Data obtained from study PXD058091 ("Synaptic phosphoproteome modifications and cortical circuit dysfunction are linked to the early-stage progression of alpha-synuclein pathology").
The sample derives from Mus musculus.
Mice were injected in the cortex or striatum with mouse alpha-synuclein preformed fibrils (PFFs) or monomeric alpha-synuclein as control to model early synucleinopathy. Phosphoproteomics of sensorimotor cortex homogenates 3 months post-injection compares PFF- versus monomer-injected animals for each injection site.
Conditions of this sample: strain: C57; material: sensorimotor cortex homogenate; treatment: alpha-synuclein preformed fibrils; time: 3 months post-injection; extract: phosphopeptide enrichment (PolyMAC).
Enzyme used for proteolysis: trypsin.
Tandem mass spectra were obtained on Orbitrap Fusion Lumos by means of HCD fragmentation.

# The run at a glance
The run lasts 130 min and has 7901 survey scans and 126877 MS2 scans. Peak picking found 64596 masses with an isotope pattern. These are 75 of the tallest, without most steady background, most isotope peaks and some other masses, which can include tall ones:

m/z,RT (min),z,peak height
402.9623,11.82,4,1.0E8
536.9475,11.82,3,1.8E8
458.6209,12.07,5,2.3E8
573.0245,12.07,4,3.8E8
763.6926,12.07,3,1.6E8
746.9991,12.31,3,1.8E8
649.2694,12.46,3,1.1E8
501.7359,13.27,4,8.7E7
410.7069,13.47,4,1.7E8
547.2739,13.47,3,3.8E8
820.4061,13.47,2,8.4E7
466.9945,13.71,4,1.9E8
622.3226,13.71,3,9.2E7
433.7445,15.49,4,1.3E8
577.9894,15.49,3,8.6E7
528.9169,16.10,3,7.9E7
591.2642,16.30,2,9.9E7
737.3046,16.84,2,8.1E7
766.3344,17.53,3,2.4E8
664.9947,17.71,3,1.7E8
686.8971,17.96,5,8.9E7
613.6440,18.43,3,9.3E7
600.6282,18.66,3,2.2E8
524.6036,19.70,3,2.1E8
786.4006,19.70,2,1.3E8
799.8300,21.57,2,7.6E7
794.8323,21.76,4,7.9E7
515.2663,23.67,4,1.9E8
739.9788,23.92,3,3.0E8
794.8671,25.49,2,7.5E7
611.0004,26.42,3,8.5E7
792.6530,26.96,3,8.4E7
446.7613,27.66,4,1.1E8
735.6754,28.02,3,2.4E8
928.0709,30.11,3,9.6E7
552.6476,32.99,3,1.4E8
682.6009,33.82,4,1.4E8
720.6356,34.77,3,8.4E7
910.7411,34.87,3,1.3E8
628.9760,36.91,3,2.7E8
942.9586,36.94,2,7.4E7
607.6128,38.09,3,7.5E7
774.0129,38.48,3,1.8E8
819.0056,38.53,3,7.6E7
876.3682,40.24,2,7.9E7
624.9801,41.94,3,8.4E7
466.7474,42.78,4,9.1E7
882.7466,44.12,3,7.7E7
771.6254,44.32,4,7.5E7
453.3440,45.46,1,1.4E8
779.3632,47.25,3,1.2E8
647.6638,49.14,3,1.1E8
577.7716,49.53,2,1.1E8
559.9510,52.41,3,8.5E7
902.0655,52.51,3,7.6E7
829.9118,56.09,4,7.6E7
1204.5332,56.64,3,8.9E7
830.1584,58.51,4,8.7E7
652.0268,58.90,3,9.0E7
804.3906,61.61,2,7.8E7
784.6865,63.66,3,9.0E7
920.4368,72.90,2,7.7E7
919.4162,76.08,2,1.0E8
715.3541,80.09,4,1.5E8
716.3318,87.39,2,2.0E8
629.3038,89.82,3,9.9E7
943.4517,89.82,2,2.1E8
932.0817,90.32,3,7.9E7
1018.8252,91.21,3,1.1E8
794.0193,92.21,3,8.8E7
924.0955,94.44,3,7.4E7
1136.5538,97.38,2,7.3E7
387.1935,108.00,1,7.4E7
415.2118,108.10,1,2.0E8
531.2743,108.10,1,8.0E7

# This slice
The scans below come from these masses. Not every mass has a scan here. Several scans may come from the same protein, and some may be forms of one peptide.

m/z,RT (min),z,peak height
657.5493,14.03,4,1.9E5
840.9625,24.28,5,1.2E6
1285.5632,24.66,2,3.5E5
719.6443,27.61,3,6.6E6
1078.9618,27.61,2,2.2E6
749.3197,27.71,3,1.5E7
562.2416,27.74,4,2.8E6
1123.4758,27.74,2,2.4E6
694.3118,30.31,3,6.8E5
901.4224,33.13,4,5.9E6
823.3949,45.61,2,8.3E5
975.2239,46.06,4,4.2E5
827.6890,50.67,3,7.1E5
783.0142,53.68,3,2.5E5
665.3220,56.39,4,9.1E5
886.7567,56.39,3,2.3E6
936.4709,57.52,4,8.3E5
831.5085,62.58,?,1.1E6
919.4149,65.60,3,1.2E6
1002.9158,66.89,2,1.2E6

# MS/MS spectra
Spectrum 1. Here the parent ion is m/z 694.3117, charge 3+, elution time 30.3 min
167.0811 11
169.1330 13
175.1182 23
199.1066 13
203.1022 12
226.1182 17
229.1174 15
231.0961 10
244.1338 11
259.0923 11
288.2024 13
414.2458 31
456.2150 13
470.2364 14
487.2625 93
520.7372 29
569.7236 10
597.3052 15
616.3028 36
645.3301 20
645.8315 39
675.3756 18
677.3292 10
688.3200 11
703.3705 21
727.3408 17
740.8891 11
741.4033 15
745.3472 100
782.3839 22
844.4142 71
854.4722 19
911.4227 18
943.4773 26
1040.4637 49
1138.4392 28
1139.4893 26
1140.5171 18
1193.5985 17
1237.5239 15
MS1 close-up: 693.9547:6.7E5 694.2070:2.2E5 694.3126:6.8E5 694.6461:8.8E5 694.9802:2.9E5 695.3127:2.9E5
Explained peaks: 175.1182 = y1 | 226.1182 = internal PQ | 229.1174 = internal EV | 231.0961 = internal EE-CO | 244.1338 = y4(2+) | 259.0923 = internal EE | 414.2458 = b4 | 456.2150 = b9-H3PO4(2+) | 470.2364 = y4-NH3 | 487.2625 = y4 | 520.7372 = b10-H3PO4(2+) | 569.7236 = b10(2+) | 616.3028 = y5 | 727.3408 = y6-H2O | 745.3472 = y6 | 782.3839 = b8-H3PO4 | 844.4142 = y7 | 911.4227 = b9-H3PO4 | 943.4773 = y8 | 1040.4637 = b10-H3PO4 | 1138.4392 = b10
Proposed peptide: ASRVPSS[Phospho]DEEVVEEPQSR
Confidence: 50%
Could also be: ASRVPS[Phospho]SDEEVVEEPQSR - 45%
The peaks do not settle the modification site.
From: 182 kDa tankyrase-1-binding protein (Tnks1bp1, P58871)

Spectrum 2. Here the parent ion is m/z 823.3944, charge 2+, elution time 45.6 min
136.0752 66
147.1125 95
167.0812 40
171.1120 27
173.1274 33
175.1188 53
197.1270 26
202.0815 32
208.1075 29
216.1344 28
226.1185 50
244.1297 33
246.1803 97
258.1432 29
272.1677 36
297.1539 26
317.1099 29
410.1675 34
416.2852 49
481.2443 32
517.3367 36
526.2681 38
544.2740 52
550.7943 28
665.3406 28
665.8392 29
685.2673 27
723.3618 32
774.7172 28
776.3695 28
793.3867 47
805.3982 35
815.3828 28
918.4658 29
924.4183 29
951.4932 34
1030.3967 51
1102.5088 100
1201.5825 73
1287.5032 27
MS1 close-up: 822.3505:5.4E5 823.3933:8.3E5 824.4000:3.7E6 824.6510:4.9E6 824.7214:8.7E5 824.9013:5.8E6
Explained peaks: 136.0752 = immonium Y | 147.1125 = y1 | 171.1120 = internal GL | 202.0815 = b2 | 216.1344 = internal DK-CO | 244.1297 = internal DK | 246.1803 = y2 | 258.1432 = internal VTG | 317.1099 = b3 | 416.2852 = y4 | 517.3367 = y5 | 526.2681 = b5-H2O | 544.2740 = b5 | 665.3406 = y11(2+) | 665.8392 = y11(2+)+i | 1030.3967 = b8 | 1102.5088 = y9 | 1201.5825 = y10 | 1287.5032 = b11
Proposed peptide: SNDKVY[Phospho]ENVTGLVK
Confidence: 99%
Could also be: none
From: Focal adhesion kinase 1 (Ptk2, P34152)

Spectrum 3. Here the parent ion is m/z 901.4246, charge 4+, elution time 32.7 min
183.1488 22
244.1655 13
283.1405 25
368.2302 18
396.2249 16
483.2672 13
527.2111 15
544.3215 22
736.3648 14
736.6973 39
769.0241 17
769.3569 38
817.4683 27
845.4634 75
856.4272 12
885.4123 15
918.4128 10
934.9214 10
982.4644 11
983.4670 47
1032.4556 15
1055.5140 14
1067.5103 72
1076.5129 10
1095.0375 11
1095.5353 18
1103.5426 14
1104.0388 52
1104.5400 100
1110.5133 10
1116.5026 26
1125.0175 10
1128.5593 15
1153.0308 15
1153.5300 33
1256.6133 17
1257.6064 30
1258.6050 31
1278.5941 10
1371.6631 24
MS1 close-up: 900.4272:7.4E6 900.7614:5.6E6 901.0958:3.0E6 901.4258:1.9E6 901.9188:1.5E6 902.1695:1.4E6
Explained peaks: 483.2672 = b5 | 527.2111 = internal PADGAD | 544.3215 = y5 | 817.4683 = a9 | 845.4634 = b9 | 856.4272 = y9-H3PO4 | 885.4123 = y17-H3PO4(2+) | 983.4670 = y19-H3PO4(2+) | 1032.4556 = y19(2+) | 1067.5103 = y21-H3PO4(2+) | 1116.5026 = y21(2+) | 1125.0175 = y22-H3PO4(2+) | 1258.6050 = b26-H2O(2+) | 1371.6631 = b15
Proposed peptide: ASAPRPPPAPADGADPAPVEESEARPDGEGS[Phospho]PSKGR
Confidence: 85%
Could also be: none
From: Breakpoint cluster region protein (Bcr, Q6PAJ1)

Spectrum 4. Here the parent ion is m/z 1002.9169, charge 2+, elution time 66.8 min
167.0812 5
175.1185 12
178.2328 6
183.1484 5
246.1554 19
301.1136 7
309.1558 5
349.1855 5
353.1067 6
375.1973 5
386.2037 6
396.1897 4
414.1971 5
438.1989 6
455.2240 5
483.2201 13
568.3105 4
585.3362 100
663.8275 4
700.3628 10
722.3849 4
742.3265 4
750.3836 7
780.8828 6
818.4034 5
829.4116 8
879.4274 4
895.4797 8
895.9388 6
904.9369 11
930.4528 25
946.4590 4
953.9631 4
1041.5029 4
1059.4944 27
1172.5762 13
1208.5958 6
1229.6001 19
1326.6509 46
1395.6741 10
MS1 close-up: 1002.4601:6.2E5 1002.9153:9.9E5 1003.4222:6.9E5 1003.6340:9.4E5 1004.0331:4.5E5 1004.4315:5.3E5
Explained peaks: 175.1185 = y1 | 246.1554 = y2 | 301.1136 = b4-H3PO4 | 375.1973 = y3 | 414.1971 = b5-H3PO4 | 568.3105 = y5-NH3 | 585.3362 = y5 | 663.8275 = y12(2+) | 700.3628 = y6 | 829.4116 = y7 | 930.4528 = y8 | 1059.4944 = y9 | 1172.5762 = y10 | 1229.6001 = y11 | 1326.6509 = y12 | 1395.6741 = y13-H3PO4
Proposed peptide: SSGS[Phospho]LS[Phospho]PGLETEDPLEAR
Confidence: 45%
Could also be: SS[Phospho]GSLS[Phospho]PGLETEDPLEAR - 30%; S[Phospho]SGSLS[Phospho]PGLETEDPLEAR - 25%
The peaks do not settle the modification site.
From: 182 kDa tankyrase-1-binding protein (Tnks1bp1, P58871)

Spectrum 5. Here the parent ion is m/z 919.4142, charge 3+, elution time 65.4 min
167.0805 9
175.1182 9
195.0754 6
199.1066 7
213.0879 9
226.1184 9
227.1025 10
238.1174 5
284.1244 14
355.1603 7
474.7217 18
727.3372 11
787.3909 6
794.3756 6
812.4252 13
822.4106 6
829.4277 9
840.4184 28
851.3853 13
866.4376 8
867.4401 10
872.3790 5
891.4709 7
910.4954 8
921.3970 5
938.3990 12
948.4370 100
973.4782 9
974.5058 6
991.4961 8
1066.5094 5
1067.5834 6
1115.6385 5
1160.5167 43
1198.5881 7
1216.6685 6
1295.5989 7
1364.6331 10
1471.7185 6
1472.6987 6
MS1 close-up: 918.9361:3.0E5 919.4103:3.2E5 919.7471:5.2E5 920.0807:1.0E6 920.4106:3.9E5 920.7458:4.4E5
Explained peaks: 175.1182 = y1 | 973.4782 = y9 | 1198.5881 = y11
Proposed peptide: LHLESPQPS[Phospho]PQPS[Phospho]PQGAGNVDVWR
Confidence: 20%
Could also be: LHLES[Phospho]PQPSPQPS[Phospho]PQGAGNVDVWR - 20%; LHLES[Phospho]PQPS[Phospho]PQPSPQGAGNVDVWR - 15%
The peaks do not settle the modification site.
From: Cdc42 effector protein 2 (Cdc42ep2, Q8JZX9), if the peptide is right

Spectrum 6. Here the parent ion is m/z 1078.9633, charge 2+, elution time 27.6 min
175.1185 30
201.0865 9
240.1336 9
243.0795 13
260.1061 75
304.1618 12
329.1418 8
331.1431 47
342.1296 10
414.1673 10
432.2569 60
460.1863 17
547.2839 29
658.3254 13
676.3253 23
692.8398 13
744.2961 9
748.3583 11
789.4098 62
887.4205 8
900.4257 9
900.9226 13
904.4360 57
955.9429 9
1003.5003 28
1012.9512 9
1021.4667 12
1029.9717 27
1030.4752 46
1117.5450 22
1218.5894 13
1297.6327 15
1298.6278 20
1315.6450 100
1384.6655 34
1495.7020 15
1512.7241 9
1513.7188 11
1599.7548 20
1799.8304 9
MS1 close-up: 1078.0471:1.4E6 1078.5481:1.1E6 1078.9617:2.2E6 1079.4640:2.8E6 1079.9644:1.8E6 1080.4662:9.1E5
Explained peaks: 175.1185 = y1 | 201.0865 = internal AE | 243.0795 = b2-NH3 | 260.1061 = b2 | 304.1618 = y2 | 331.1431 = b3 | 432.2569 = y3 | 460.1863 = b4 | 547.2839 = y4 | 658.3254 = y11(2+) | 676.3253 = y5 | 692.8398 = y12-H3PO4(2+) | 744.2961 = b7-H3PO4 | 789.4098 = y6 | 887.4205 = y7-NH3 | 900.4257 = y16-H3PO4(2+) | 900.9226 = y16-H3PO4(2+)+i | 904.4360 = y7 | 1003.5003 = y8 | 1029.9717 = precursor-H3PO4(2+) | 1030.4752 = precursor-H3PO4(2+)+i | 1117.5450 = y9 | 1218.5894 = y10 | 1297.6327 = y11-H2O | 1298.6278 = y11-NH3 | 1315.6450 = y11 | 1384.6655 = y12-H3PO4 | 1512.7241 = y13-H3PO4 | 1513.7188 = y13-H3PO4+i | 1599.7548 = y14-H3PO4 | 1799.8304 = y16-H3PO4
Proposed peptide: MQAESQS[Phospho]PTNVDLEDKER
Confidence: 99%
Could also be: none
From: 182 kDa tankyrase-1-binding protein (Tnks1bp1, P58871)

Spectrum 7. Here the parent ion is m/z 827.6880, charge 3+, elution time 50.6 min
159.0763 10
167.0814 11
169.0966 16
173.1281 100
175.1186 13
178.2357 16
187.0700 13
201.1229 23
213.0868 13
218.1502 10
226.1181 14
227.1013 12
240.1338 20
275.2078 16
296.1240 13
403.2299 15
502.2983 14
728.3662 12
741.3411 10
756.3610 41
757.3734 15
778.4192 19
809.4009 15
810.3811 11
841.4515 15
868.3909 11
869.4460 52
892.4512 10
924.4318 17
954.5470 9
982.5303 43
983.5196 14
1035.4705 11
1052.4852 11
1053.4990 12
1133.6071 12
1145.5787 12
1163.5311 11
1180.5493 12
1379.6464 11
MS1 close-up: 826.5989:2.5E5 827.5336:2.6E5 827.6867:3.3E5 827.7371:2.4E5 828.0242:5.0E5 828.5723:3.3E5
Explained peaks: 173.1281 = a2 | 201.1229 = b2 | 275.2078 = y2 | 809.4009 = y6 | 924.4318 = y7 | 1035.4705 = y8-NH3 | 1052.4852 = y8 | 1163.5311 = y9-NH3 | 1180.5493 = y9 | 1379.6464 = y11
Proposed peptide: SLSSGFS[Phospho]PEEAQQQDEEFEKK selected as M+1
Confidence: 60%
Could also be: SLSS[Phospho]GFSPEEAQQQDEEFEKK selected as M+1 - 15%; SLS[Phospho]SGFSPEEAQQQDEEFEKK selected as M+1 - 15%
The peaks do not settle the modification site.
From: 182 kDa tankyrase-1-binding protein (Tnks1bp1, P58871)

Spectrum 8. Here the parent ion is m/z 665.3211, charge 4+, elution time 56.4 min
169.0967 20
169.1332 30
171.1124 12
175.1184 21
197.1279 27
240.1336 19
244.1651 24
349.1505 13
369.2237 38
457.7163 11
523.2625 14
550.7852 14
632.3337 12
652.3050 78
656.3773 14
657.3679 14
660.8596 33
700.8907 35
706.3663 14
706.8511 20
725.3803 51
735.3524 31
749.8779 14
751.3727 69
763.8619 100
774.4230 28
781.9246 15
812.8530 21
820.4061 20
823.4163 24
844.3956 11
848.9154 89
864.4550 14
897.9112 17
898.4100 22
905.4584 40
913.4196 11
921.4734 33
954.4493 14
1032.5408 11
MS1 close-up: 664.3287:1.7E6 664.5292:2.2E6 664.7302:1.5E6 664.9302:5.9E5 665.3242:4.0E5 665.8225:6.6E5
Explained peaks: 169.1332 = internal VP-CO | 171.1124 = internal LG | 175.1184 = y1 | 197.1279 = internal VP | 369.2237 = y6-H2O(2+) | 523.2625 = b5 | 550.7852 = y9(2+) | 652.3050 = b6 | 656.3773 = y5 | 706.8511 = y12-H3PO4(2+) | 735.3524 = y13-H3PO4(2+) | 751.3727 = b7 | 763.8619 = y14-H3PO4(2+) | 812.8530 = y14(2+) | 820.4061 = y15-H3PO4(2+) | 848.9154 = y16-H3PO4(2+) | 864.4550 = b8 | 897.9112 = y16(2+) | 898.4100 = y16(2+)+i | 905.4584 = y17-H3PO4(2+) | 921.4734 = b9 | 954.4493 = y17(2+)
Proposed peptide: HSLGQEVIGIGGS[Phospho]QDESEVPVRER
Confidence: 80%
Could also be: HSLGQEVIGIGGSQDES[Phospho]EVPVRER - 5%
The peaks do not settle the modification site.
From: 182 kDa tankyrase-1-binding protein (Tnks1bp1, P58871)

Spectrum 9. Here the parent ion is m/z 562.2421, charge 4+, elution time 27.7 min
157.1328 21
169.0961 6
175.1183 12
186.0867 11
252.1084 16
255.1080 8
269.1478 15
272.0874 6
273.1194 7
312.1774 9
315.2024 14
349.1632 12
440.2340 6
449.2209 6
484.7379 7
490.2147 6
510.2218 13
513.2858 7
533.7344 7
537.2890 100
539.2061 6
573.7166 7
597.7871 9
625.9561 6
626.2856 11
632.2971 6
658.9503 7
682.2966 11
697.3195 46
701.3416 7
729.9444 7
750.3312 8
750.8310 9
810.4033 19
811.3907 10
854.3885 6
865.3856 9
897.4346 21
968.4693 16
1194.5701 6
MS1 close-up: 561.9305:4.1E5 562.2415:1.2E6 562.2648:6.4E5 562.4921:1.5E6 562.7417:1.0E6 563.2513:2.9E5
Explained peaks: 169.0961 = internal PA | 175.1183 = y1 | 186.0867 = b3 | 255.1080 = b4-H2O | 269.1478 = y4(2+) | 273.1194 = b4 | 312.1774 = y2 | 349.1632 = y5(2+) | 440.2340 = y3 | 449.2209 = y7(2+) | 484.7379 = y8(2+) | 537.2890 = y4 | 597.7871 = y10(2+) | 632.2971 = y11-H3PO4(2+) | 697.3195 = y5 | 810.4033 = y6 | 854.3885 = y15-H3PO4(2+) | 897.4346 = y7 | 968.4693 = y8 | 1194.5701 = y10
Proposed peptide: AGGSPASYHGS[Phospho]PEASLC[Carbamidomethyl]PQHR
Confidence: 90%
Could also be: AGGSPAS[Phospho]YHGSPEASLC[Carbamidomethyl]PQHR - 5%
The peaks do not settle the modification site.
From: MKIAA1065 protein (Epn2, Q69ZS5)

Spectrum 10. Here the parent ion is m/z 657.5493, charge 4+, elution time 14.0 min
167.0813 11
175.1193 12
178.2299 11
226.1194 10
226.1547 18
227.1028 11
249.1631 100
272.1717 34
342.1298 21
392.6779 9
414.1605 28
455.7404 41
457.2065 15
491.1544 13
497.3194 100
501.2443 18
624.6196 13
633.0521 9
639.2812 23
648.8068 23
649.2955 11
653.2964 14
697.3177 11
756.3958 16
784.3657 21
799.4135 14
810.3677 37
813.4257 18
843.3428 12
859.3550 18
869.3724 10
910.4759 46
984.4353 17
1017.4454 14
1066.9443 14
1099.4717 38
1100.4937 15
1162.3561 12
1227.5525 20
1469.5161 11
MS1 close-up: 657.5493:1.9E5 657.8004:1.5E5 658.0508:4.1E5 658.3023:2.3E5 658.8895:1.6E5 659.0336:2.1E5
Explained peaks: 175.1193 = y1 | 226.1547 = internal KP | 227.1028 = internal EP | 249.1631 = y4(2+) | 272.1717 = y2 | 392.6779 = b8(2+) | 414.1605 = internal PGSGD | 455.7404 = y9(2+) | 457.2065 = b9(2+) | 491.1544 = internal PS[Phospho]PE | 497.3194 = y4 | 501.2443 = b5 | 633.0521 = precursor-H3PO4(4+) | 653.2964 = precursor-NH3(4+) | 697.3177 = b14-H3PO4(2+) | 756.3958 = y7 | 784.3657 = b8 | 810.3677 = b16-H3PO4(2+) | 813.4257 = y8 | 859.3550 = b16(2+) | 910.4759 = y9 | 984.4353 = b10 | 1099.4717 = b11 | 1227.5525 = b12
Proposed peptide: GASREPGEEADKPS[Phospho]PEPGSGDPKPR
Confidence: 99%
Could also be: none
From: Opioid growth factor receptor-like protein 1 (Ogfrl1, Q8VE52)

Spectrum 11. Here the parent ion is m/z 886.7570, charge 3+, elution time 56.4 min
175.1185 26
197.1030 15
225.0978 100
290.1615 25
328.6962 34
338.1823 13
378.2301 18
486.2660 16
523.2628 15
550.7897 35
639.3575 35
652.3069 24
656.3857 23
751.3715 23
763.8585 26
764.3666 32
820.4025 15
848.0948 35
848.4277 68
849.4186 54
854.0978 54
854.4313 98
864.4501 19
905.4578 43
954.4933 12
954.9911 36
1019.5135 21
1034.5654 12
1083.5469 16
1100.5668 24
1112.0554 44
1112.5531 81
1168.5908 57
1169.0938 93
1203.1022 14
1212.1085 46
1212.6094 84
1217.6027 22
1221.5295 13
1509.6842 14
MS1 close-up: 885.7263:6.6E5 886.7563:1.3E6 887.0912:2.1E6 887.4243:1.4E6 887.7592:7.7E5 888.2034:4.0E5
Explained peaks: 175.1185 = y1 | 197.1030 = a2 | 225.0978 = b2 | 328.6962 = y5(2+) | 338.1823 = b3 | 378.2301 = y6(2+) | 486.2660 = y8(2+) | 523.2628 = b5 | 550.7897 = y9(2+) | 639.3575 = y5-NH3 | 652.3069 = b6 | 656.3857 = y5 | 751.3715 = b7 | 763.8585 = y14-H3PO4(2+) | 764.3666 = y14-H3PO4(2+)+i | 820.4025 = y15-H3PO4(2+) | 854.0978 = precursor-H3PO4(3+) | 854.4313 = precursor-H3PO4(3+)+i | 864.4501 = b8 | 905.4578 = y17-H3PO4(2+) | 954.4933 = y8-NH3 | 954.9911 = y18-H3PO4(2+) | 1019.5135 = y19-H3PO4(2+) | 1034.5654 = b10 | 1083.5469 = y9-NH3 | 1100.5668 = y9 | 1112.0554 = y21-H3PO4(2+) | 1112.5531 = y21-H3PO4(2+)+i | 1168.5908 = y22-H3PO4(2+) | 1169.0938 = y22-H3PO4(2+)+i | 1212.1085 = y23-H3PO4(2+) | 1212.6094 = y23-H3PO4(2+)+i
Proposed peptide: HSLGQEVIGIGGS[Phospho]QDESEVPVRER
Confidence: 99%
Could also be: none
From: 182 kDa tankyrase-1-binding protein (Tnks1bp1, P58871)

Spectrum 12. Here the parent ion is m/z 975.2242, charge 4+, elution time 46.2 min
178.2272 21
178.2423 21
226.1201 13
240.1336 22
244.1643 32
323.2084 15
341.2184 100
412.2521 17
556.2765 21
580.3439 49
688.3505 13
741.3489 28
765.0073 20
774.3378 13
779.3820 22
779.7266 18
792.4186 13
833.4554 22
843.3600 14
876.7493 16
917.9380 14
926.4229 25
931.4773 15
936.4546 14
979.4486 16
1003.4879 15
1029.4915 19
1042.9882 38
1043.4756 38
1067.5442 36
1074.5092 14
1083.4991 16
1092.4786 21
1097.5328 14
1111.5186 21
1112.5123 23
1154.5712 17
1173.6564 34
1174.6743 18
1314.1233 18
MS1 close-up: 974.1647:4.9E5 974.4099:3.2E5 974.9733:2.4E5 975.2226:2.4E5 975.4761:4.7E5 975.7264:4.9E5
Explained peaks: 240.1336 = internal PAA | 244.1643 = y2 | 323.2084 = y3-H2O | 341.2184 = y3 | 412.2521 = y4 | 556.2765 = b10-H3PO4(2+) | 580.3439 = y6 | 792.4186 = y8 | 843.3600 = b15(2+) | 1042.9882 = b20-H3PO4(2+) | 1111.5186 = b21-H3PO4(2+) | 1173.6564 = y12
Proposed peptide: LSRGS[Phospho]IDREDGSFQGPTGNQHIYQPVGKPDPAAPPK selected as M+1
Confidence: 30%
Could also be: LS[Phospho]RGSIDREDGSFQGPTGNQHIYQPVGKPDPAAPPK selected as M+1 - 30%; LS[Phospho]RGSIDREDGSFQGPTGN[Deamidated]QHIYQPVGKPDPAAPPK - 20%
From: Focal adhesion kinase 1 (Ptk2, P34152), if the peptide is right

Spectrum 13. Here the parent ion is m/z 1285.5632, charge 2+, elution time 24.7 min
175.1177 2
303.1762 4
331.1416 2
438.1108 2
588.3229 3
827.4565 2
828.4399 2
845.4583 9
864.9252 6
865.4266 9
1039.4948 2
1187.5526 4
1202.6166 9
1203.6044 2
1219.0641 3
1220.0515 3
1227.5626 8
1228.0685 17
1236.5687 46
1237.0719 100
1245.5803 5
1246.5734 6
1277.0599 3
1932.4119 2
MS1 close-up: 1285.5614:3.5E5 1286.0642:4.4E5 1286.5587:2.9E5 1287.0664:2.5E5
Against scan 6, this peptide measures about 413.20 Da heavier. Shared peaks include scan 6's b3 and y1. Moved by the same mass, divided by the ion's charge: that scan's y3 to 845.4583 (y6 here), y6 to 1202.6166 (y9 here), y11(2+) to 864.9252 (y14(2+) here).
Explained peaks: 175.1177 = y1 | 303.1762 = y2 | 331.1416 = b3 | 588.3229 = y4 | 827.4565 = y6-H2O | 828.4399 = y6-NH3 | 845.4583 = y6 | 864.9252 = y14(2+) | 865.4266 = y14(2+)+i | 1202.6166 = y9 | 1220.0515 = y20(2+) | 1236.5687 = precursor-H3PO4(2+) | 1237.0719 = precursor-H3PO4(2+)+i | 1277.0599 = precursor-NH3(2+)
Proposed peptide: MQAESQS[Phospho]PTNVDLEDKEREQR
Confidence: 70%
Could also be: MQAES[Phospho]QSPTNVDLEDKEREQR - 15%
The peaks do not settle the modification site.
From: 182 kDa tankyrase-1-binding protein (Tnks1bp1, P58871)

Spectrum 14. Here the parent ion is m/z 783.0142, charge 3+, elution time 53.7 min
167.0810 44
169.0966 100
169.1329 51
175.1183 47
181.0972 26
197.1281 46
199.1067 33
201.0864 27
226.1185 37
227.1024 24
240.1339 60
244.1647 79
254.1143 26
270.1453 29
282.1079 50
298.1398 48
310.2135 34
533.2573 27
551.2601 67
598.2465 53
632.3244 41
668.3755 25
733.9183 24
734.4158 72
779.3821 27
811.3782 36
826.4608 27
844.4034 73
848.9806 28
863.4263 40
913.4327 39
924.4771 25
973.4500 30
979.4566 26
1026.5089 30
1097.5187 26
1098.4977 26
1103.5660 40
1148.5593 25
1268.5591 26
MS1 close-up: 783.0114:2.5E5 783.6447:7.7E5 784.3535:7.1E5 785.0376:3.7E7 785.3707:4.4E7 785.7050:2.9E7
Explained peaks: 533.2573 = b5-H2O | 551.2601 = b5 | 668.3755 = y6 | 811.3782 = b7 | 1026.5089 = y10
Proposed peptide: HQDGLPYIDDS[Phospho]PSSSPHLSSK
Confidence: 35%
Could also be: HQDGLPY[Phospho]IDDSPSSSPHLSSK - 15%; HQDGLPYIDDSPSSS[Phospho]PHLSSK - 10%
The peaks do not settle the modification site.
From: Breakpoint cluster region protein (Bcr, Q6PAJ1), if the peptide is right

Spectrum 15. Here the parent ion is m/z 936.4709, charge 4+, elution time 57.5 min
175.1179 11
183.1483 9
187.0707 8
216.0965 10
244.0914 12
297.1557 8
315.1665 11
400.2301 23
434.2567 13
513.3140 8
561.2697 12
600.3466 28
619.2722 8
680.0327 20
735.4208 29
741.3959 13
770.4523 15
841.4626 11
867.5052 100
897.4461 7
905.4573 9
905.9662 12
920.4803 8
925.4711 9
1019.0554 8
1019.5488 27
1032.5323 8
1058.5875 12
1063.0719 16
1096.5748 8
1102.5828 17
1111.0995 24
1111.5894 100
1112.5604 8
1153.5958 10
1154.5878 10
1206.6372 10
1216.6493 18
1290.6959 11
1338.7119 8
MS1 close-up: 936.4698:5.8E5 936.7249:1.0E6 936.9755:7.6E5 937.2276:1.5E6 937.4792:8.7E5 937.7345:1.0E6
Explained peaks: 175.1179 = y1 | 187.0707 = b2 | 216.0965 = a3 | 244.0914 = b3 | 297.1557 = internal VSQ-H2O | 315.1665 = internal VSQ | 400.2301 = y3 | 434.2567 = y8(2+) | 513.3140 = y4 | 600.3466 = y5 | 770.4523 = y7 | 867.5052 = y8 | 925.4711 = y26(3+) | 1058.5875 = y20(2+) | 1096.5748 = y10 | 1153.5958 = y11 | 1338.7119 = y26-H3PO4(2+)
Proposed peptide: GEGVSQVGPGTPPAPES[Phospho]PRKPISGVQGNDPGISLPQR
Confidence: 75%
Could also be: GEGVSQVGPGT[Phospho]PPAPESPRKPISGVQGNDPGISLPQR - 10%; GEGVS[Phospho]QVGPGTPPAPESPRKPISGVQGNDPGISLPQR - 5%
The peaks do not settle the modification site.
From: 182 kDa tankyrase-1-binding protein (Tnks1bp1, P58871)

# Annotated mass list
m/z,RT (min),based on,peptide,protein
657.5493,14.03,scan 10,GASREPGEEADKPS[Phospho]PEPGSGDPKPR,Ogfrl1
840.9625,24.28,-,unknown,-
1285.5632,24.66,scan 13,MQAESQS[Phospho]PTNVDLEDKEREQR (site uncertain),Tnks1bp1
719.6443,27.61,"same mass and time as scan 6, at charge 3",MQAESQS[Phospho]PTNVDLEDKER,Tnks1bp1
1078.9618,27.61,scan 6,MQAESQS[Phospho]PTNVDLEDKER,Tnks1bp1
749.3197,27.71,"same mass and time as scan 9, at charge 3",AGGSPASYHGS[Phospho]PEASLC[Carbamidomethyl]PQHR (site uncertain),Epn2
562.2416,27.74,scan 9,AGGSPASYHGS[Phospho]PEASLC[Carbamidomethyl]PQHR (site uncertain),Epn2
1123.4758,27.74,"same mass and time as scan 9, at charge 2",AGGSPASYHGS[Phospho]PEASLC[Carbamidomethyl]PQHR (site uncertain),Epn2
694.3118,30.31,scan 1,ASRVPSS[Phospho]DEEVVEEPQSR (site uncertain),Tnks1bp1
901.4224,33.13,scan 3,ASAPRPPPAPADGADPAPVEESEARPDGEGS[Phospho]PSKGR,Bcr
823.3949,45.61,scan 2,SNDKVY[Phospho]ENVTGLVK,Ptk2
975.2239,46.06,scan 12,LSRGS[Phospho]IDREDGSFQGPTGNQHIYQPVGKPDPAAPPK selected as M+1 (only a guess),"Ptk2, if the peptide is right"
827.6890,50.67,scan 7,SLSSGFS[Phospho]PEEAQQQDEEFEKK selected as M+1 (site uncertain),Tnks1bp1
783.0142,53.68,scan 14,HQDGLPYIDDS[Phospho]PSSSPHLSSK (only a guess),"Bcr, if the peptide is right"
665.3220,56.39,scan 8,HSLGQEVIGIGGS[Phospho]QDESEVPVRER (site uncertain),Tnks1bp1
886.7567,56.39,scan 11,HSLGQEVIGIGGS[Phospho]QDESEVPVRER,Tnks1bp1
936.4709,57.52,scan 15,GEGVSQVGPGTPPAPES[Phospho]PRKPISGVQGNDPGISLPQR (site uncertain),Tnks1bp1
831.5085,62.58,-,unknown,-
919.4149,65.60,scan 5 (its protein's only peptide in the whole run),LHLESPQPS[Phospho]PQPS[Phospho]PQGAGNVDVWR (only a guess),"Cdc42ep2, if the peptide is right (rests on one peptide)"
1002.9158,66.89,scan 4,SSGS[Phospho]LS[Phospho]PGLETEDPLEAR (site uncertain),Tnks1bp1

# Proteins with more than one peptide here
- Scans 1, 4, 6, 7, 8, 11, 13 and 15: 7 peptides of 182 kDa tankyrase-1-binding protein (Tnks1bp1, P58871). These scans cover residues 523-559, 795-818, 974-994, 1057-1077, 1370-1387 and 1606-1623 of its 1720 residues.